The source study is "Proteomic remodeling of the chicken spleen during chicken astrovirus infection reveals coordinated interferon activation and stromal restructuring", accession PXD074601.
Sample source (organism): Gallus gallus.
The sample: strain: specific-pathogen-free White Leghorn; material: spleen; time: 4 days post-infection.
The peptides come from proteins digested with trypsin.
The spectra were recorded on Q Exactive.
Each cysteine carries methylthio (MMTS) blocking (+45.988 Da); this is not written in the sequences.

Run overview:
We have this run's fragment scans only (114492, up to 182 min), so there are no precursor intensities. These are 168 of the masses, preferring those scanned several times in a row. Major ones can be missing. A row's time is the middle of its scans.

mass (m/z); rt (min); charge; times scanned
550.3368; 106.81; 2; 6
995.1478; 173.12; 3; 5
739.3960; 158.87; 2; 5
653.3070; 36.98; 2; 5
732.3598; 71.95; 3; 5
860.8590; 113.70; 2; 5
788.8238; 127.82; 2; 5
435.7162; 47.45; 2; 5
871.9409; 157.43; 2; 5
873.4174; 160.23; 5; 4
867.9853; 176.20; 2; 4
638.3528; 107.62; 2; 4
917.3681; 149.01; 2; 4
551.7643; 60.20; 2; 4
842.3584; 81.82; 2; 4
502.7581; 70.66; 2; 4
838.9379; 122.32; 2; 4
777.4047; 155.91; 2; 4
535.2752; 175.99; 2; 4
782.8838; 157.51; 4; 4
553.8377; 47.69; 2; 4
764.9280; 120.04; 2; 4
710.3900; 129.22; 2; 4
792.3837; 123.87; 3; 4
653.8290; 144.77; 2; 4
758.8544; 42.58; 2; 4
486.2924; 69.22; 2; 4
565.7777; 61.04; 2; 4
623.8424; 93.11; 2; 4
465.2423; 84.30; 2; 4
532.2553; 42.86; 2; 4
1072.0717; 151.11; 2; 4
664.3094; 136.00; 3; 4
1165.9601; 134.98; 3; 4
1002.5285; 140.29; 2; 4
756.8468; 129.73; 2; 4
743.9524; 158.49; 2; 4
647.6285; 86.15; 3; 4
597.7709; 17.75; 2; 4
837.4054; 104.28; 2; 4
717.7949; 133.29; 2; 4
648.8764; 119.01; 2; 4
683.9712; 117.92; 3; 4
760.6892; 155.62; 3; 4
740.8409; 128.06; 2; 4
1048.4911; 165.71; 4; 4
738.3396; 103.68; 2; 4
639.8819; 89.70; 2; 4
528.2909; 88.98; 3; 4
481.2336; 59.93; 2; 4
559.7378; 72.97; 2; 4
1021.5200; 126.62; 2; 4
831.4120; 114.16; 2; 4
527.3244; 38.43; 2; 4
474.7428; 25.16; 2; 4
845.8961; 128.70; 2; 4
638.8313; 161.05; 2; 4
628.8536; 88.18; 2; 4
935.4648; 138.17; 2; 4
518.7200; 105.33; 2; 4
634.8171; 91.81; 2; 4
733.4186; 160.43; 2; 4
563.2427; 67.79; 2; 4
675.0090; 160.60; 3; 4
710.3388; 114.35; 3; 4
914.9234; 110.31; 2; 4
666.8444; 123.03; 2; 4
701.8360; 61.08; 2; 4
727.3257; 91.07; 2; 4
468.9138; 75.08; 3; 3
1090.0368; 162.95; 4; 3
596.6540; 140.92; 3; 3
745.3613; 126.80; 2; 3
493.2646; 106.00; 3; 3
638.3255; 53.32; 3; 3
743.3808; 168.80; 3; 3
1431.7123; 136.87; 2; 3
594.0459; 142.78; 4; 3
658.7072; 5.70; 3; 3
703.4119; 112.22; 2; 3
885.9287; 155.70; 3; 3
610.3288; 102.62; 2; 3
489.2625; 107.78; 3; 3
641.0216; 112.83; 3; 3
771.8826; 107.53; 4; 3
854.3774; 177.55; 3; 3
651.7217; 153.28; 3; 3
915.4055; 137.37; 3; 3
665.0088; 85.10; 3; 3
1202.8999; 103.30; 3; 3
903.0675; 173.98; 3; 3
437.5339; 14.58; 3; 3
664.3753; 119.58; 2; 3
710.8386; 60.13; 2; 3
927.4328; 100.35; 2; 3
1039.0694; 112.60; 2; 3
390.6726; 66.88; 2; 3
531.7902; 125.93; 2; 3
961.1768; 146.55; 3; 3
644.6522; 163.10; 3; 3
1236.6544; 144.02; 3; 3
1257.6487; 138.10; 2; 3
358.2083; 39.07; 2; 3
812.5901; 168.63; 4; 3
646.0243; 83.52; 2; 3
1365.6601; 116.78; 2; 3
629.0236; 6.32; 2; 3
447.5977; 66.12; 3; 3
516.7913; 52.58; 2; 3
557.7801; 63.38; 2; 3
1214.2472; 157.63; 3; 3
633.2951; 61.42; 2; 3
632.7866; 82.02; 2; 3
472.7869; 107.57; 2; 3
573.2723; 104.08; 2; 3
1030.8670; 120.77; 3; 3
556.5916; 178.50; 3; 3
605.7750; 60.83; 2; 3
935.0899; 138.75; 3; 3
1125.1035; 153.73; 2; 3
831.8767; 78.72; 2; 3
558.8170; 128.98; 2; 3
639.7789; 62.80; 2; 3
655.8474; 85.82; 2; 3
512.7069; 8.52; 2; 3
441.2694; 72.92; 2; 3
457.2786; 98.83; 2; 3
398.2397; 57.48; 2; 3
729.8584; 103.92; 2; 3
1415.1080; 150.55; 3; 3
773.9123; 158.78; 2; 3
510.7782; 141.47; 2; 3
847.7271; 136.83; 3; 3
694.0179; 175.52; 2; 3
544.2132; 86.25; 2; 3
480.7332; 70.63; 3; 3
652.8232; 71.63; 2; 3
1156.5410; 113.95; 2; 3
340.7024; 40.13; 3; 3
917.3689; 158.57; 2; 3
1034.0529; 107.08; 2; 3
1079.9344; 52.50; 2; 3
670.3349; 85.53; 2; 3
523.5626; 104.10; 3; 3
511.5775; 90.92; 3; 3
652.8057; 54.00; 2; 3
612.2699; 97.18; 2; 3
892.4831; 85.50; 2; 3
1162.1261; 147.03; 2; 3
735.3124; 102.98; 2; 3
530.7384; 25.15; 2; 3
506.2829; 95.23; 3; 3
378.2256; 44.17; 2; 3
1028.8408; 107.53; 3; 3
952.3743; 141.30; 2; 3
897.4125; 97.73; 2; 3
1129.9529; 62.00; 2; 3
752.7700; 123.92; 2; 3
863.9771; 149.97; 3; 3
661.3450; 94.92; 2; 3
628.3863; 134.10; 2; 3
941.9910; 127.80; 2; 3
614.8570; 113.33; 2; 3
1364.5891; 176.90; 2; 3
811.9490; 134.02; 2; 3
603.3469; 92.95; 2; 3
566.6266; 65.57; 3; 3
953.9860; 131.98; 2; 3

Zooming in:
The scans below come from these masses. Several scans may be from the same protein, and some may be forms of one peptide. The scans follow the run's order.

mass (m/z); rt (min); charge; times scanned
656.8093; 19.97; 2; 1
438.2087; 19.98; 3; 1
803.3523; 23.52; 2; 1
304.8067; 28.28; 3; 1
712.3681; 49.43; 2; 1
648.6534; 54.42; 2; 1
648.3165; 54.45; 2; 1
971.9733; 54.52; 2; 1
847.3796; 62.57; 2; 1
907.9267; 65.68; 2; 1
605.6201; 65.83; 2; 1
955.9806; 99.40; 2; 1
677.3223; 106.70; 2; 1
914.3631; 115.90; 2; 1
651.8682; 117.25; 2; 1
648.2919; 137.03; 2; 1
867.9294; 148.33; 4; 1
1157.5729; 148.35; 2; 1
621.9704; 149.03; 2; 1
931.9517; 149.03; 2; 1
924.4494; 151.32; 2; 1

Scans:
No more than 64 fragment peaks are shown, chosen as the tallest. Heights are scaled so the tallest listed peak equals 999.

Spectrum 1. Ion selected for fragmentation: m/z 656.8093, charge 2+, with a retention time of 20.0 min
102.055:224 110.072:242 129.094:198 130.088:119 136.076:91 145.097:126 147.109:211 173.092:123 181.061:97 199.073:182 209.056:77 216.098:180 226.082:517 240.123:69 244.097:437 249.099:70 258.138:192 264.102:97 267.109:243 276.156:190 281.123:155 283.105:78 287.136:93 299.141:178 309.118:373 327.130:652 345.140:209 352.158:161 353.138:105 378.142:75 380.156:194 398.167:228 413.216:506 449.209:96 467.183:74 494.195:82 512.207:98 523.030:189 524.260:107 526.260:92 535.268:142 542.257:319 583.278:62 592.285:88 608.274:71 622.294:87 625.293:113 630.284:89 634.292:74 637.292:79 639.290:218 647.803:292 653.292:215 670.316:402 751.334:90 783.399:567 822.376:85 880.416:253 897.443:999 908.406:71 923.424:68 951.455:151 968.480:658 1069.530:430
Annotated peaks: 276.156 -> y2 +EK; 413.216 -> y3 +H; 542.257 -> y4 +E; 670.316 -> y5 +Q; 783.399 -> y6 +L; 897.443 -> y7 +N; 968.480 -> y8 +A; 1069.530 -> y9 +T; 535.268 -> y9²⁺; 592.285 -> y10²⁺ +N; 345.140 -> b3 +ENT; 130.088 -> y1-NH3; 653.292 -> y5-NH3; 880.416 -> y7-NH3; 951.455 -> y8-NH3; 526.260 -> y9-H2O²⁺; 583.278 -> y10-H2O²⁺; 226.082 -> b2-H2O; 327.130 -> b3-H2O; 398.167 -> b4-H2O; 512.207 -> b5-H2O; 625.293 -> b6-H2O; 102.055 -> a1; 216.098 -> a2; 647.803 -> prec-H2O²⁺; 145.097 -> internal TA-CO; 173.092 -> internal TA; 249.099 -> internal EH-H2O; 267.109 -> internal EH; 287.136 -> internal NTA; 110.072 -> immonium H
Proposed peptide: ENTANLQEHEK (confident)
Source protein: Laminin subunit alpha-4 (LAMA4, A0A8V0YSK9)

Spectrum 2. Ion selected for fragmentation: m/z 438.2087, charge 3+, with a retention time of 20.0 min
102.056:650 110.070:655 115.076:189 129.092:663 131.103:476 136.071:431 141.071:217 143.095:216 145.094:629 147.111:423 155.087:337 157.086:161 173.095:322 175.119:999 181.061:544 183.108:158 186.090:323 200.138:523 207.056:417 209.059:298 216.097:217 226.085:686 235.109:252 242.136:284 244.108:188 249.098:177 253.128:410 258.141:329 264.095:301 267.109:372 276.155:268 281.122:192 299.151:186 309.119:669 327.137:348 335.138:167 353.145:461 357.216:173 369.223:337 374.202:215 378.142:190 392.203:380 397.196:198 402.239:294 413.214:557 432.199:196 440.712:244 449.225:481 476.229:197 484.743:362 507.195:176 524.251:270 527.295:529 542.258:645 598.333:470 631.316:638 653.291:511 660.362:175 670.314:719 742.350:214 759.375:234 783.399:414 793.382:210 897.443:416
Same neutral mass as scan 1, at another charge and at about the same time. Shared peaks include scan 1's y2, y3, y4, y5, y6 and y7.
Annotated peaks: 147.111 -> y1 +K; 276.155 -> y2 +E; 413.214 -> y3 +H; 542.258 -> y4 +E; 670.314 -> y5 +Q; 783.399 -> y6 +L; 392.203 -> y6²⁺; 897.443 -> y7 +N; 449.225 -> y7²⁺; 484.743 -> y8²⁺ +A; 524.251 -> y4-H2O; 653.291 -> y5-NH3; 440.712 -> y7-NH3²⁺; 476.229 -> y8-NH3²⁺; 226.085 -> b2-H2O; 102.056 -> a1; 216.097 -> a2; 110.070 -> immonium H
Proposed peptide: ENTANLQEHEK (confident)
Source protein: Laminin subunit alpha-4 (LAMA4, A0A8V0YSK9)

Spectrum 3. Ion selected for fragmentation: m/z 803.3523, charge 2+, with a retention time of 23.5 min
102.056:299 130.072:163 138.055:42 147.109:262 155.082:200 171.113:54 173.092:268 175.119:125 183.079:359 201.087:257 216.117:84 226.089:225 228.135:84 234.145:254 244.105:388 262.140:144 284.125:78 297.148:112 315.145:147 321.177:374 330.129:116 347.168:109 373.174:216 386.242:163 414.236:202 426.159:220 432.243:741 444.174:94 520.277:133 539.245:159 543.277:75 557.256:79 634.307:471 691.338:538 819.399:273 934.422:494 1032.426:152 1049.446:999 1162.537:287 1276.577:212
Annotated peaks: 234.145 -> y2 +SK; 321.177 -> y3 +S; 520.277 -> y5 +QA; 691.338 -> y7 +GN; 819.399 -> y8 +Q; 934.422 -> y9 +D; 1049.446 -> y10 +D; 1162.537 -> y11 +L; 1276.577 -> y12 +N; 201.087 -> b2 +EA; 330.129 -> b3 +E; 444.174 -> b4 +N; 557.256 -> b5 +L; 1032.426 -> y10-NH3; 183.079 -> b2-H2O; 426.159 -> b4-H2O; 539.245 -> b5-H2O; 102.056 -> a1; 173.092 -> a2; 228.135 -> internal NL
Proposed peptide: EAENLDDQGNQASSK (confident)
Source protein: Laminin subunit alpha-4 (LAMA4, A0A8V0YSK9)

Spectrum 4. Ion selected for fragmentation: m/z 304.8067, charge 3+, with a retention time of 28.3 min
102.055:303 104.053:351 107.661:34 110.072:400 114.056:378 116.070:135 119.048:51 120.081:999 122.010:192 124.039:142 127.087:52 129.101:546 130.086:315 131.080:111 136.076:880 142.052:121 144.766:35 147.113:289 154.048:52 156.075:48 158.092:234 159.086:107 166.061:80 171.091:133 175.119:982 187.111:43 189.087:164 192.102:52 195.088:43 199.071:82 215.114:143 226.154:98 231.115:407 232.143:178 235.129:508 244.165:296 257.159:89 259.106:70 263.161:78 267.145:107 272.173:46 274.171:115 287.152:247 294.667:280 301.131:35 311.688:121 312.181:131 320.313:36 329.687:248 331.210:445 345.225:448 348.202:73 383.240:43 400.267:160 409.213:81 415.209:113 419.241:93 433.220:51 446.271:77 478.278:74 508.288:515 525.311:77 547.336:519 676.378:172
Annotated peaks: 147.113 -> y1 +K; 244.165 -> y2 +P; 547.336 -> y4 +RF; 274.171 -> y4²⁺; 129.101 -> y1-H2O; 130.086 -> y1-NH3; 226.154 -> y2-H2O; 120.081 -> immonium F
Proposed peptide: TCDRFPK (probable)
Source protein: Bifunctional heparan sulfate N-deacetylase/N-sulfotransferase 1 (NDST1, A0A8V0YS46)

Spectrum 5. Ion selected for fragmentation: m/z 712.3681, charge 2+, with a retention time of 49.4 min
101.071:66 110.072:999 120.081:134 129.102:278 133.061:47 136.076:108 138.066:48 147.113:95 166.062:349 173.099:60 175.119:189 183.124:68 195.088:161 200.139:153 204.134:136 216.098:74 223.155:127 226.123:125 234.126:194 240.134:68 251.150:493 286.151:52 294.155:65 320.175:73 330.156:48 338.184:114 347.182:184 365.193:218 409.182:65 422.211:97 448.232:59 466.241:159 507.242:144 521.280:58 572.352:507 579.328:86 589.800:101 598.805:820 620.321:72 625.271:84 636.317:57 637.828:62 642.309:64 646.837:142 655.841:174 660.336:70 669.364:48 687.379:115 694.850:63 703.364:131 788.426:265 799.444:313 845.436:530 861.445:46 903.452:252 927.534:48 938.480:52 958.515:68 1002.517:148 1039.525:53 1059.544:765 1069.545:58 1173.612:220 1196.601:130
Annotated peaks: 175.119 -> y1 +R; 572.352 -> y5; 687.379 -> y6 +N[+0.9840]; 788.426 -> y7 +T; 903.452 -> y8 +D; 1002.517 -> y9 +V; 1059.544 -> y10 +G; 1196.601 -> y11 +H; 598.805 -> y11²⁺; 365.193 -> b3 +NLH; 422.211 -> b4 +G; 521.280 -> b5 +V; 286.151 -> y2-NH3; 589.800 -> y11-H2O²⁺; 646.837 -> y12-NH3²⁺; 347.182 -> b3-H2O; 200.139 -> a2; 703.364 -> prec-H2O²⁺; 195.088 -> internal HG; 223.155 -> internal LH-CO; 251.150 -> internal LH; 294.155 -> internal HGV; 409.182 -> internal HGVD; 101.071 -> immonium Q; 110.072 -> immonium H
Proposed peptide: NLHGVDTN[+0.9840]GLVQR (confident)
Source protein: Laminin subunit alpha-4 (LAMA4, A0A8V0YSK9)

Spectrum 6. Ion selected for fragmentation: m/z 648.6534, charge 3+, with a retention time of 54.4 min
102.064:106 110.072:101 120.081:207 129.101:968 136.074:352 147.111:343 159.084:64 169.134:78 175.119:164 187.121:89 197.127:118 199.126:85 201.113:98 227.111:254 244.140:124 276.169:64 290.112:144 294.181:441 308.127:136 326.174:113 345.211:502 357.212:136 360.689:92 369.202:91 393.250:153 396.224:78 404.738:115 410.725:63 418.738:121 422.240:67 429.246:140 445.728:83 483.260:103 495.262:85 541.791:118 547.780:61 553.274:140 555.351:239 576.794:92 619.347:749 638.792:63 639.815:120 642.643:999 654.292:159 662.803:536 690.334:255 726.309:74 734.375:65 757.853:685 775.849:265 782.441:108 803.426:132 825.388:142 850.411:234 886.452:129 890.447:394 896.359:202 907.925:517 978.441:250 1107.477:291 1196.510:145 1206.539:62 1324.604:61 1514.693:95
Annotated peaks: 147.111 -> y1 +K; 294.181 -> y2 +F; 393.250 -> y3 +V; 197.127 -> y3²⁺; 619.347 -> y5 +PE; 734.375 -> y6 +D; 978.441 -> y8 +ED; 1107.477 -> y9 +E; 1206.539 -> y10 +V; 1514.693 -> y13 +PPN; 757.853 -> y13²⁺; 850.411 -> y15²⁺ +GK; 907.925 -> y16²⁺ +D; 429.246 -> b4; 369.202 -> b7²⁺ +PPN; 418.738 -> b8²⁺ +V; 483.260 -> b9²⁺ +E; 547.780 -> b10²⁺ +E; 1324.604 -> b12 +DD; 662.803 -> b12²⁺; 775.849 -> b14²⁺ +PE; 825.388 -> b15²⁺ +V; 129.101 -> y1-H2O; 276.169 -> y2-H2O; 360.689 -> b7-NH3²⁺; 654.292 -> b12-NH3²⁺; 642.643 -> prec-NH3³⁺; 326.174 -> internal PEV; 120.081 -> immonium F
Proposed peptide: KDGKPPNVEEDDPEVFK isolated at M+1 (confident)
Source protein: DnaJ homolog subfamily C member 8 (DNAJC8, F1ND15)

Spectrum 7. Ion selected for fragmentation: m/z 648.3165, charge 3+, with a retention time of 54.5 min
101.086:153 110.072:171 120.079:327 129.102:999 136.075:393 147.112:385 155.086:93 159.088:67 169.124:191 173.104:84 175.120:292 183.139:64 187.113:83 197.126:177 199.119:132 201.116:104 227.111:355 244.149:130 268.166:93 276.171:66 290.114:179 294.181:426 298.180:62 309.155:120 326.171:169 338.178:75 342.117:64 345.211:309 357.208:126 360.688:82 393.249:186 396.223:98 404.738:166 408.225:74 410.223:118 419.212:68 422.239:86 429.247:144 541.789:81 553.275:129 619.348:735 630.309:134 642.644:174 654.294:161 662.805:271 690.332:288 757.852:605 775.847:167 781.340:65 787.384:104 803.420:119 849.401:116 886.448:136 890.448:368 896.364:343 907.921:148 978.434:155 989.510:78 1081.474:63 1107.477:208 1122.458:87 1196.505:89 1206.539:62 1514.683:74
Annotated peaks: 147.112 -> y1 +K; 294.181 -> y2 +F; 393.249 -> y3 +V; 197.126 -> y3²⁺; 619.348 -> y5 +PE; 849.401 -> y7 +DD; 978.434 -> y8 +E; 1107.477 -> y9 +E; 1206.539 -> y10 +V; 1514.683 -> y13 +PPN; 757.852 -> y13²⁺; 907.921 -> y16²⁺ +DGK; 429.247 -> b4; 662.805 -> b12²⁺; 775.847 -> b14²⁺ +PE; 129.102 -> y1-H2O; 276.171 -> y2-H2O; 360.688 -> b7-NH3²⁺; 410.223 -> b8-NH3²⁺; 654.294 -> b12-NH3²⁺; 642.644 -> prec-NH3³⁺; 309.155 -> internal PPN; 326.171 -> internal PEV; 408.225 -> internal PPNV; 120.079 -> immonium F
Proposed peptide: KDGKPPNVEEDDPEVFK (confident)
Source protein: DnaJ homolog subfamily C member 8 (DNAJC8, F1ND15)

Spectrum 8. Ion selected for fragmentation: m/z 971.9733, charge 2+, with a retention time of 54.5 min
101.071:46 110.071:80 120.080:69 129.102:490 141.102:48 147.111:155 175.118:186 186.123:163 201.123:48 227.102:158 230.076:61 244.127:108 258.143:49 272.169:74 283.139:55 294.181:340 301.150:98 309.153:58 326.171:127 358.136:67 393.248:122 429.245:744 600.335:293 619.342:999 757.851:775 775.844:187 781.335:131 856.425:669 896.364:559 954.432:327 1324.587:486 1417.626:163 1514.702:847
The same neutral mass as scan 7, in a different charge state and at about the same time. Shared peaks include that scan's b4, b14²⁺, y1, y2, y3, y5, y13 and y13²⁺.
Annotated peaks: 147.111 -> y1 +K; 294.181 -> y2 +F; 393.248 -> y3 +V; 619.342 -> y5 +PE; 1417.626 -> y12; 1514.702 -> y13 +P; 757.851 -> y13²⁺; 244.127 -> b2 +KD; 301.150 -> b3 +G; 429.245 -> b4 +K; 1324.587 -> b12; 775.844 -> b14²⁺ +PE; 129.102 -> y1-H2O; 227.102 -> b2-NH3; 283.139 -> b3-H2O; 186.123 -> internal GK; 309.153 -> internal PPN; 326.171 -> internal PEV; 120.080 -> immonium F
Proposed peptide: KDGKPPNVEEDDPEVFK (confident)
Source protein: DnaJ homolog subfamily C member 8 (DNAJC8, F1ND15)

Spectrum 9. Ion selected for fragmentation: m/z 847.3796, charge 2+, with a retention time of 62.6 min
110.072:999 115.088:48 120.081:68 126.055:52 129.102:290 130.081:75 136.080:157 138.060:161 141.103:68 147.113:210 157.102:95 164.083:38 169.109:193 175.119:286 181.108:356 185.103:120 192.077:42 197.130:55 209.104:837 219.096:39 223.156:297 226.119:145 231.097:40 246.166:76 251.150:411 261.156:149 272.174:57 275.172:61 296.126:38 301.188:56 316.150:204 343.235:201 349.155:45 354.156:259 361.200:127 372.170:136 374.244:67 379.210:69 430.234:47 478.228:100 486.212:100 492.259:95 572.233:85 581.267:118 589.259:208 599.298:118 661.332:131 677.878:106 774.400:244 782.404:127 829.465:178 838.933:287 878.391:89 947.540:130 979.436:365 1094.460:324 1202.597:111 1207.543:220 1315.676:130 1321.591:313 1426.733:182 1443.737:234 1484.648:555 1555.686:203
Annotated peaks: 175.119 -> y1 +R; 589.259 -> y5; 878.391 -> y8 +TTS; 979.436 -> y9 +T; 1094.460 -> y10 +D; 1207.543 -> y11 +I; 1321.591 -> y12 +N; 1484.648 -> y13 +Y; 1555.686 -> y14 +A; 209.104 -> b2 +HA; 372.170 -> b3 +Y; 486.212 -> b4 +N; 599.298 -> b5 +I; 572.233 -> y5-NH3; 354.156 -> b3-H2O; 181.108 -> a2; 110.072 -> immonium H
Proposed peptide: HAYNIDTTTSPPCAR isolated at M+1 (confident)
Source protein: Laminin subunit alpha-4 (LAMA4, A0A8V0YSK9)

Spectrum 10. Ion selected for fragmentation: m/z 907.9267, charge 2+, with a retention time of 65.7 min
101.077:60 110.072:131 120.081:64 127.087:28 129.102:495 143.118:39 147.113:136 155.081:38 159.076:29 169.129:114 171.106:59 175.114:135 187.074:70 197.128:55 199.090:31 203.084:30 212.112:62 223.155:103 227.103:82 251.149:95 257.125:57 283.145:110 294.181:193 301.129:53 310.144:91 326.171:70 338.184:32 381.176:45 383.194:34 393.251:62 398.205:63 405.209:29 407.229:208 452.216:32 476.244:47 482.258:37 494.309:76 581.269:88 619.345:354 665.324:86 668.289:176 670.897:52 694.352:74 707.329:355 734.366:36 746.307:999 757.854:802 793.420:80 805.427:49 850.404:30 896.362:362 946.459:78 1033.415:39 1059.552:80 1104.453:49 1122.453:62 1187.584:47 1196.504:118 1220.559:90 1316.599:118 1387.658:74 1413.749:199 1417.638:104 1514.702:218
Against scan 7, the neutral mass is about 128.09 Da lighter. Shared peaks include that scan's y1, y2, y3, y5, y13 and y13²⁺.
Annotated peaks: 147.113 -> y1 +K; 294.181 -> y2 +F; 393.251 -> y3 +V; 619.345 -> y5 +PE; 734.366 -> y6 +D; 1417.638 -> y12; 1514.702 -> y13 +P; 757.854 -> y13²⁺; 850.404 -> y15²⁺ +GK; 398.205 -> b4; 1196.504 -> b11; 129.102 -> y1-H2O; 283.145 -> b3-H2O; 381.176 -> b4-NH3; 326.171 -> internal PEV; 120.081 -> immonium F
Proposed peptide: DGKPPNVEEDDPEVFK (confident)
Source protein: DnaJ homolog subfamily C member 8 (DNAJC8, F1ND15)

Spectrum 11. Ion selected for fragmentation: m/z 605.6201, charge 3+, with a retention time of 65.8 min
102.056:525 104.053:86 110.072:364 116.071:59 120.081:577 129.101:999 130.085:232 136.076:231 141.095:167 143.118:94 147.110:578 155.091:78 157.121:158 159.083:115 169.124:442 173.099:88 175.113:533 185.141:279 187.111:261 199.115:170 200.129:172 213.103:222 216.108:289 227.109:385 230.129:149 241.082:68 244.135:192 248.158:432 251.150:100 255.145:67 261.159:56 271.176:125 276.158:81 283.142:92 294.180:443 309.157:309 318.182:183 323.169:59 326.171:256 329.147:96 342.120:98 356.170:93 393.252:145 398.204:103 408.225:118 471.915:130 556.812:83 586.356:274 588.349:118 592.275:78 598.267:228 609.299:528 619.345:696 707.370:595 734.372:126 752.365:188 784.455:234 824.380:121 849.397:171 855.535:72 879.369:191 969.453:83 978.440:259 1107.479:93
Same neutral mass as scan 10, at another charge and at about the same time. Recurring here: that scan's b4, y1, y2, y3, y5 and y6.
Annotated peaks: 147.110 -> y1 +K; 294.180 -> y2 +F; 393.252 -> y3 +V; 619.345 -> y5 +PE; 734.372 -> y6 +D; 849.397 -> y7 +D; 978.440 -> y8 +E; 1107.479 -> y9 +E; 398.204 -> b4; 609.299 -> b6 +PN; 129.101 -> y1-H2O; 130.085 -> y1-NH3; 283.142 -> b3-H2O; 592.275 -> b6-NH3; 309.157 -> internal PPN; 326.171 -> internal PEV; 408.225 -> internal PPNV; 102.056 -> immonium E; 120.081 -> immonium F
Proposed peptide: DGKPPNVEEDDPEVFK (confident)
Source protein: DnaJ homolog subfamily C member 8 (DNAJC8, F1ND15)

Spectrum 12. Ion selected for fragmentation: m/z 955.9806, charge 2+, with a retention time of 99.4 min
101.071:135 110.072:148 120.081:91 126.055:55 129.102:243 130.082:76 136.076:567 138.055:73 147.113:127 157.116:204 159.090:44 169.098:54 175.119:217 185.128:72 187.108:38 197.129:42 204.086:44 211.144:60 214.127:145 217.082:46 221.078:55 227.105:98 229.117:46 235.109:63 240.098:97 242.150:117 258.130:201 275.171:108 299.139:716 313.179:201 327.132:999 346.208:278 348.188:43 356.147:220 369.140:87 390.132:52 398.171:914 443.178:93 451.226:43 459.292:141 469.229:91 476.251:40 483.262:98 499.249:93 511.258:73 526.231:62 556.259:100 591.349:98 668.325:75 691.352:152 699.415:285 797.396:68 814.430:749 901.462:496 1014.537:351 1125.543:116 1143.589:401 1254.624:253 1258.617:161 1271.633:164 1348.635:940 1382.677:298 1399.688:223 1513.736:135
Annotated peaks: 147.113 -> y1 +K; 275.171 -> y2 +Q; 346.208 -> y3 +A; 459.292 -> y4 +I; 814.430 -> y7 +PEE; 901.462 -> y8 +S; 1014.537 -> y9 +L; 1143.589 -> y10 +E; 327.132 -> b2 +YY; 398.171 -> b3 +A; 511.258 -> b4 +I; 129.102 -> y1-H2O; 797.396 -> y7-NH3; 1254.624 -> y11-NH3; 1382.677 -> y12-NH3; 691.352 -> y12-H2O²⁺; 299.139 -> a2; 483.262 -> a4; 185.128 -> internal AI; 235.109 -> internal YA; 242.150 -> internal IQ; 356.147 -> internal PEE; 443.178 -> internal SPEE; 469.229 -> internal PEEI; 476.251 -> internal YAIQ; 499.249 -> internal IQQE; 668.325 -> internal PEEIAQ; 101.071 -> immonium Q; 136.076 -> immonium Y
Proposed peptide: YYAIQQELSPEEIAQK isolated at M+1 (confident)
Source protein: Laminin subunit alpha-4 (LAMA4, A0A8V0YSK9)

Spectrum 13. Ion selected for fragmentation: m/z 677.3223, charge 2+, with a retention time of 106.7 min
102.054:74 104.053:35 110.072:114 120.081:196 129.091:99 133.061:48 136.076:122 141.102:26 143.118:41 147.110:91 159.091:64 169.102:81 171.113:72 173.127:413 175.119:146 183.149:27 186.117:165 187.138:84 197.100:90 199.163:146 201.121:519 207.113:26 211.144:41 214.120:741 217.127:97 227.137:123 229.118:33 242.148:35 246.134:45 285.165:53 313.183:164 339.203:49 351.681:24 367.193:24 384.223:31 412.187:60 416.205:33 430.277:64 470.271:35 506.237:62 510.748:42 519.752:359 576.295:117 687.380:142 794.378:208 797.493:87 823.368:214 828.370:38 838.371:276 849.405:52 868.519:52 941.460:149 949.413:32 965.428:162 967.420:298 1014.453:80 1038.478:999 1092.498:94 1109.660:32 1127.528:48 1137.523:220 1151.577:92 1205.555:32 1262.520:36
Annotated peaks: nothing assigned
Proposed peptide: unassigned

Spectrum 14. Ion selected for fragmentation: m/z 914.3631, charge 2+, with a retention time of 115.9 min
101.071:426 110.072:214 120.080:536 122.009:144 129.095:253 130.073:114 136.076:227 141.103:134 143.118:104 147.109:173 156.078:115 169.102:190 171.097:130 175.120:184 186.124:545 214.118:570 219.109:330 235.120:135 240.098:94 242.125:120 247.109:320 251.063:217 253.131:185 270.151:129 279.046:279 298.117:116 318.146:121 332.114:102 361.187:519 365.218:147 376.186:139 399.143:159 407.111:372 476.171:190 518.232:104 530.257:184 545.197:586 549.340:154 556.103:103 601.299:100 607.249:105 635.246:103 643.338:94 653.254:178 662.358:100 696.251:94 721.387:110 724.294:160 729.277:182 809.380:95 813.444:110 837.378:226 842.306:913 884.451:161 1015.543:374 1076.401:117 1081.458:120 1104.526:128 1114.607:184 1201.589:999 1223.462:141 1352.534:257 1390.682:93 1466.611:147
Annotated peaks: 365.218 -> y3 +FAK; 549.340 -> y5 +AI; 721.387 -> y7 +GD; 884.451 -> y8 +Y; 1104.526 -> y10 +GY; 1201.589 -> y11 +P; 601.299 -> y11²⁺; 279.046 -> b2 +CE; 556.103 -> b4 +QC; 122.009 -> a1; 318.146 -> internal PGY; 653.254 -> internal PGYYGD; 101.071 -> immonium Q; 120.080 -> immonium F; 136.076 -> immonium Y
Proposed peptide: CEQCAPGYYGDAIFAK (confident)
Source protein: Laminin subunit alpha-4 (LAMA4, A0A8V0YSK9)

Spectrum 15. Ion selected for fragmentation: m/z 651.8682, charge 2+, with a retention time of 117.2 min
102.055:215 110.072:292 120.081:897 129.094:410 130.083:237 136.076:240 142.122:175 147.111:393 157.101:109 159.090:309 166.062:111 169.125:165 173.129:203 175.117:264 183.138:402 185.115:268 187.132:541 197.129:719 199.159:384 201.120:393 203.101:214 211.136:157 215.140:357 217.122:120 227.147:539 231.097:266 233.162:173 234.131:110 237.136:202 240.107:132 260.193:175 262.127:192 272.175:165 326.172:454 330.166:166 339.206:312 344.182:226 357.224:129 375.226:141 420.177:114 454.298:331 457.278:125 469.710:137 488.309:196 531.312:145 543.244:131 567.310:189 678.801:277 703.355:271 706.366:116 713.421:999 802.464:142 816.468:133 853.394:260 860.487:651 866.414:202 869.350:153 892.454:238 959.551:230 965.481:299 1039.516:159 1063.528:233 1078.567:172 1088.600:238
Annotated peaks: 147.111 -> y1 +K; 375.226 -> y3 +LD; 488.309 -> y4 +L; 713.421 -> y6 +PQ; 860.487 -> y7 +F; 959.551 -> y8 +V; 1088.600 -> y9 +E; 215.140 -> b2 +LT; 344.182 -> b3 +E; 197.129 -> b2-H2O; 326.172 -> b3-H2O; 330.166 -> internal TEV; 339.206 -> internal PQL; 567.310 -> internal PQLLD; 102.055 -> immonium E; 120.081 -> immonium F
Proposed peptide: LTEVFPQLLDK (confident)
Source protein: Laminin subunit alpha-4 (LAMA4, A0A8V0YSK9)

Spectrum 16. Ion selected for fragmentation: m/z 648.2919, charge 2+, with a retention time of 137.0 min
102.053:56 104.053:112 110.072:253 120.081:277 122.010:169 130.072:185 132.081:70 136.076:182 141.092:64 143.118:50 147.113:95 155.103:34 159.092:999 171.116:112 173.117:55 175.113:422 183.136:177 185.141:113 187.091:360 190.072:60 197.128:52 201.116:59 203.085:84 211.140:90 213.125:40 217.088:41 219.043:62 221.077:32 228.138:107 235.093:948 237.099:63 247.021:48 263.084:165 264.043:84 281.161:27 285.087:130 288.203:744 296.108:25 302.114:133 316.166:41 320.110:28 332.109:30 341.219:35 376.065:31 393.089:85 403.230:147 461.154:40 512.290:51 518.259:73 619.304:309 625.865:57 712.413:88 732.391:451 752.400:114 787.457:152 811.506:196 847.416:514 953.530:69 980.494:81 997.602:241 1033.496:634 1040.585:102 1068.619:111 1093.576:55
Annotated peaks: 288.203 -> y2 +IR; 403.230 -> y3 +D; 518.259 -> y4 +D; 619.304 -> y5 +T; 732.391 -> y6 +L; 847.416 -> y7 +D; 1033.496 -> y8 +W; 122.010 -> a1; 235.093 -> a2; 302.114 -> internal WD; 332.109 -> internal TDD; 159.092 -> immonium W
Proposed peptide: CIWDLTDDIR (confident)
Source protein: Laminin subunit alpha-4 (LAMA4, A0A8V0YSK9)
Likely also present: LGCVSADPLSQLSLSIHR [z=3] - 320.110 -> b3; 512.290 -> y4; 712.413 -> y6; 1040.585 -> y9

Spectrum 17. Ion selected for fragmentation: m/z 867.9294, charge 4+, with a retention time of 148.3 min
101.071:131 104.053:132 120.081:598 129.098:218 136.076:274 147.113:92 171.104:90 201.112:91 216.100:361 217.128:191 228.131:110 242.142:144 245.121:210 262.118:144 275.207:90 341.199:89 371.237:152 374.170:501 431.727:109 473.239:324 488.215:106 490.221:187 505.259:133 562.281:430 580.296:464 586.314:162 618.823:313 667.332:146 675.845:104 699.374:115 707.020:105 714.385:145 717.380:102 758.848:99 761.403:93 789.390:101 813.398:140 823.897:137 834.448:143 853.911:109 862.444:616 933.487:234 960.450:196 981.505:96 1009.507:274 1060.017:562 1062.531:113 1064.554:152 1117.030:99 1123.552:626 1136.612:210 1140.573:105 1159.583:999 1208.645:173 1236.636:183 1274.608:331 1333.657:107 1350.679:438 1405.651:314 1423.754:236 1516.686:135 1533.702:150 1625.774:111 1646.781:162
Annotated peaks: 147.113 -> y1 +K; 275.207 -> y2 +K; 761.403 -> y6; 933.487 -> y8 +AT; 1062.531 -> y9 +E; 1159.583 -> y10 +P; 580.296 -> y10²⁺; 1274.608 -> y11 +D; 1405.651 -> y12 +M; 1533.702 -> y13 +Q; 1646.781 -> y14 +L; 823.897 -> y14²⁺; 1060.017 -> y18²⁺; 707.020 -> y18³⁺; 1117.030 -> y19²⁺ +N; 371.237 -> b3 +LTR; 699.374 -> b7; 862.444 -> b8 +Y; 431.727 -> b8²⁺; 1009.507 -> b9 +F; 505.259 -> b9²⁺; 1123.552 -> b10 +N; 562.281 -> b10²⁺; 1236.636 -> b11 +L; 618.823 -> b11²⁺; 1350.679 -> b12 +N; 675.845 -> b12²⁺; 1516.686 -> y13-NH3; 758.848 -> y13-NH3²⁺; 1333.657 -> b12-NH3; 667.332 -> b12-NH3²⁺; 789.390 -> b14-NH3²⁺; 853.911 -> b15-NH3²⁺; 834.448 -> a8; 1208.645 -> a11; 262.118 -> internal FN; 374.170 -> internal PFE; 473.239 -> internal PFEV; 488.215 -> internal NPFE; 714.385 -> internal PFEVLQ; 101.071 -> immonium Q; 104.053 -> immonium M; 120.081 -> immonium F; 136.076 -> immonium Y
Proposed peptide: LTRPGSSYFNLNPFEVLQMDPEATDEEIKK (confident)
Source protein: DnaJ homolog subfamily C member 8 (DNAJC8, F1ND15)

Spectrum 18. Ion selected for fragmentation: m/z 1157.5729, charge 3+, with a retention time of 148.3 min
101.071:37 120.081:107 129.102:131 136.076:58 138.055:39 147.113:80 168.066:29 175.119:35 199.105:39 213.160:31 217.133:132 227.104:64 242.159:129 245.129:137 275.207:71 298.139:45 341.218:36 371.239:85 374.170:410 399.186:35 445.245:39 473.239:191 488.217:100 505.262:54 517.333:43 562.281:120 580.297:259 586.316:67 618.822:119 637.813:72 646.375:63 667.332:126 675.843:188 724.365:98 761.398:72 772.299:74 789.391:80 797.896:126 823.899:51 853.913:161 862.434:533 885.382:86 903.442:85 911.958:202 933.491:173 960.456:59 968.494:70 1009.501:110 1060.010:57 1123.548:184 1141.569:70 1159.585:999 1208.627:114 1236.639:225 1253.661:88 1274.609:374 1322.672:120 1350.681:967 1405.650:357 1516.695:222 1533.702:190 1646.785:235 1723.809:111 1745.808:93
Annotated peaks: 147.113 -> y1 +K; 275.207 -> y2 +K; 517.333 -> y4 +EI; 646.375 -> y5 +E; 761.398 -> y6 +D; 933.491 -> y8 +AT; 1159.585 -> y10 +PE; 580.297 -> y10²⁺; 1274.609 -> y11 +D; 637.813 -> y11²⁺; 1405.650 -> y12 +M; 1533.702 -> y13 +Q; 1646.785 -> y14 +L; 823.899 -> y14²⁺; 1060.010 -> y18²⁺; 371.239 -> b3 +LTR; 862.434 -> b8; 1009.501 -> b9 +F; 505.262 -> b9²⁺; 1123.548 -> b10 +N; 562.281 -> b10²⁺; 1236.639 -> b11 +L; 618.822 -> b11²⁺; 1350.681 -> b12 +N; 675.843 -> b12²⁺; 724.365 -> b13²⁺ +P; 797.896 -> b14²⁺ +F; 911.958 -> b16²⁺ +EV; 968.494 -> b17²⁺ +L; 129.102 -> y1-H2O; 1141.569 -> y10-H2O; 1516.695 -> y13-NH3; 667.332 -> b12-NH3²⁺; 789.391 -> b14-NH3²⁺; 853.913 -> b15-NH3²⁺; 903.442 -> b16-NH3²⁺; 199.105 -> internal PE-CO; 213.160 -> internal VL; 217.133 -> internal PF-CO; 227.104 -> internal PE; 245.129 -> internal PF; 298.139 -> internal PEA; 341.218 -> internal VLQ; 374.170 -> internal PFE; 399.186 -> internal PEAT; 473.239 -> internal PFEV; 488.217 -> internal LQMD; 101.071 -> immonium Q; 120.081 -> immonium F; 136.076 -> immonium Y
Proposed peptide: LTRPGSSYFNLNPFEVLQMDPEATDEEIKK isolated at M+2 (confident)
Source protein: DnaJ homolog subfamily C member 8 (DNAJC8, F1ND15)

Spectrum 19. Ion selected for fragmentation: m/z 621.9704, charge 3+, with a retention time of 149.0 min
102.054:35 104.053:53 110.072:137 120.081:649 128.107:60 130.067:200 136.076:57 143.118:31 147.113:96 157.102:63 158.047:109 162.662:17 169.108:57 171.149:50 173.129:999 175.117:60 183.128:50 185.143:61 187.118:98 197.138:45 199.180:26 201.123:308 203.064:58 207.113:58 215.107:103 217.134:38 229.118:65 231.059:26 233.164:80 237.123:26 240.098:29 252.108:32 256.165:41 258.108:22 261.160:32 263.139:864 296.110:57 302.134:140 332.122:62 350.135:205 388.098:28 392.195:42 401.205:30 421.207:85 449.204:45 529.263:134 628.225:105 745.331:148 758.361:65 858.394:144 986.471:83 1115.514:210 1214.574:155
Annotated peaks: 147.113 -> y1 +K; 392.195 -> y3 +NM; 529.263 -> y4 +H; 745.331 -> y6 +SE; 986.471 -> y8 +QL; 1115.514 -> y9 +E; 1214.574 -> y10 +V; 758.361 -> y13²⁺ +SDV; 201.123 -> b2 +SL; 173.129 -> a2; 203.064 -> internal SD; 229.118 -> internal VE; 233.164 -> internal LF-CO; 240.098 -> internal EQ-H2O; 252.108 -> internal HN; 258.108 -> internal EQ; 261.160 -> internal LF; 302.134 -> internal SDV; 332.122 -> internal FSD-H2O; 350.135 -> internal FSD; 401.205 -> internal SDVV; 449.204 -> internal FSDV; 102.054 -> immonium E; 104.053 -> immonium M; 110.072 -> immonium H; 120.081 -> immonium F
Proposed peptide: SLFSDVVEQLSEHNMK isolated at M+1 (confident)
Source protein: Laminin subunit alpha-4 (LAMA4, A0A8V0YSK9)

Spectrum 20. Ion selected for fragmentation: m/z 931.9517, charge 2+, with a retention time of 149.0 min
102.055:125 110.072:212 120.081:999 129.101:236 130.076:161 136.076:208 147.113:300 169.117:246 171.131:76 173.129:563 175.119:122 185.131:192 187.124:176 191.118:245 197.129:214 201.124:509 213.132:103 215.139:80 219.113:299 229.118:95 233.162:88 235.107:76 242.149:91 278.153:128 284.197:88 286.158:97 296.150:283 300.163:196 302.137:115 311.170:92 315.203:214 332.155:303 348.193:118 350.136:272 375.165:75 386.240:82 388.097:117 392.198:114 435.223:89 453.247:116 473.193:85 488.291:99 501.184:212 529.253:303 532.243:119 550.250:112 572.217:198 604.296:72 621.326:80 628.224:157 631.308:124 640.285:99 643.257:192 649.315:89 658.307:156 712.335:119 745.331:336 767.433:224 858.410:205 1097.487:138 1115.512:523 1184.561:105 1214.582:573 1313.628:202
Annotated peaks: 147.113 -> y1 +K; 278.153 -> y2 +M; 392.198 -> y3 +N; 529.253 -> y4 +H; 658.307 -> y5 +E; 745.331 -> y6 +S; 858.410 -> y7 +L; 1115.512 -> y9 +EQ; 1214.582 -> y10 +V; 201.124 -> b2 +SL; 348.193 -> b3 +F; 435.223 -> b4 +S; 550.250 -> b5 +D; 649.315 -> b6 +V; 129.101 -> y1-H2O; 375.165 -> y3-NH3; 640.285 -> y5-H2O; 1097.487 -> y9-H2O; 532.243 -> b5-H2O; 631.308 -> b6-H2O; 173.129 -> a2; 621.326 -> a6; 229.118 -> internal VE; 235.107 -> internal FS; 242.149 -> internal QL; 302.137 -> internal SDV; 350.136 -> internal FSD; 102.055 -> immonium E; 110.072 -> immonium H; 120.081 -> immonium F
Proposed peptide: SLFSDVVEQLSEHNMK (confident)
Source protein: Laminin subunit alpha-4 (LAMA4, A0A8V0YSK9)

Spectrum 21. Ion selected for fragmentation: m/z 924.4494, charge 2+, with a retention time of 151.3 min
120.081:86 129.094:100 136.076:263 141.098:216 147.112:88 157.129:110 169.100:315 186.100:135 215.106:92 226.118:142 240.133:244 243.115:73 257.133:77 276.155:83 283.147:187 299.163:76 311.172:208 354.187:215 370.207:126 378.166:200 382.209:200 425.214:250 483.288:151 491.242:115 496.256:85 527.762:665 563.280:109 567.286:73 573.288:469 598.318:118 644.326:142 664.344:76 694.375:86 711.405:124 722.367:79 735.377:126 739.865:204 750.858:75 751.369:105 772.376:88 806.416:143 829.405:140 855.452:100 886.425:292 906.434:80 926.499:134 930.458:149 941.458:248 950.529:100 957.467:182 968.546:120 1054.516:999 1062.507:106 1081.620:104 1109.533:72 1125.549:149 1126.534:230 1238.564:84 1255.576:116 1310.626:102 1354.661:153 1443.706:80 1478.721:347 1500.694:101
Annotated peaks: 147.112 -> y1 +K; 772.376 -> y6; 567.286 -> y9²⁺ +FLT; 886.425 -> y17-H2O²⁺; 120.081 -> immonium F; 136.076 -> immonium Y
Proposed peptide: GAGGAAEEAFLTFYSEVK isolated at M+1 (possible)
Source protein: DnaJ homolog subfamily C member 8 (DNAJC8, F1ND15), if the peptide is right

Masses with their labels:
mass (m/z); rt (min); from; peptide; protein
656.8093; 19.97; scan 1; ENTANLQEHEK; LAMA4
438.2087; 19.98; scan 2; ENTANLQEHEK; LAMA4
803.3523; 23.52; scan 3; EAENLDDQGNQASSK; LAMA4
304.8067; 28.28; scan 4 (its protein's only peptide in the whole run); TCDRFPK; NDST1 (rests on one peptide)
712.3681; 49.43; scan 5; NLHGVDTN[+0.9840]GLVQR; LAMA4
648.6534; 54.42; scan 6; KDGKPPNVEEDDPEVFK isolated at M+1; DNAJC8
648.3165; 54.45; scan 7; KDGKPPNVEEDDPEVFK; DNAJC8
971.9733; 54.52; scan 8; KDGKPPNVEEDDPEVFK; DNAJC8
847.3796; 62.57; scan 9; HAYNIDTTTSPPCAR isolated at M+1; LAMA4
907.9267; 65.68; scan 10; DGKPPNVEEDDPEVFK; DNAJC8
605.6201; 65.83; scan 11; DGKPPNVEEDDPEVFK; DNAJC8
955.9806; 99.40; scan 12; YYAIQQELSPEEIAQK isolated at M+1; LAMA4
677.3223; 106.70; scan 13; unknown; -
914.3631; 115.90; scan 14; CEQCAPGYYGDAIFAK; LAMA4
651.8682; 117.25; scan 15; LTEVFPQLLDK; LAMA4
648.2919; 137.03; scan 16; CIWDLTDDIR; LAMA4
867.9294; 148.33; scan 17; LTRPGSSYFNLNPFEVLQMDPEATDEEIKK; DNAJC8
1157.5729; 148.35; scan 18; LTRPGSSYFNLNPFEVLQMDPEATDEEIKK isolated at M+2; DNAJC8
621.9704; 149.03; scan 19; SLFSDVVEQLSEHNMK isolated at M+1; LAMA4
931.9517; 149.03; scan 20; SLFSDVVEQLSEHNMK; LAMA4
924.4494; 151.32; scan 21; GAGGAAEEAFLTFYSEVK isolated at M+1 (only a guess); DNAJC8, if the peptide is right

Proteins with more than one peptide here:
- Scans 1, 2, 3, 5, 9, 12, 14, 15, 16, 19 and 20: 9 peptides of Laminin subunit alpha-4 (LAMA4, A0A8V0YSK9). These scans cover residues 223-238, 278-287, 354-368, 406-421, 471-486, 510-520, 609-621, 793-803 and 1027-1041 of its 1828 residues.
- Scans 6, 7, 8, 10, 11, 17 and 18: 3 peptides of DnaJ homolog subfamily C member 8 (DNAJC8, F1ND15). These scans cover residues 43-72 and 140-156 of its 250 residues. Scan 21 may belong here too.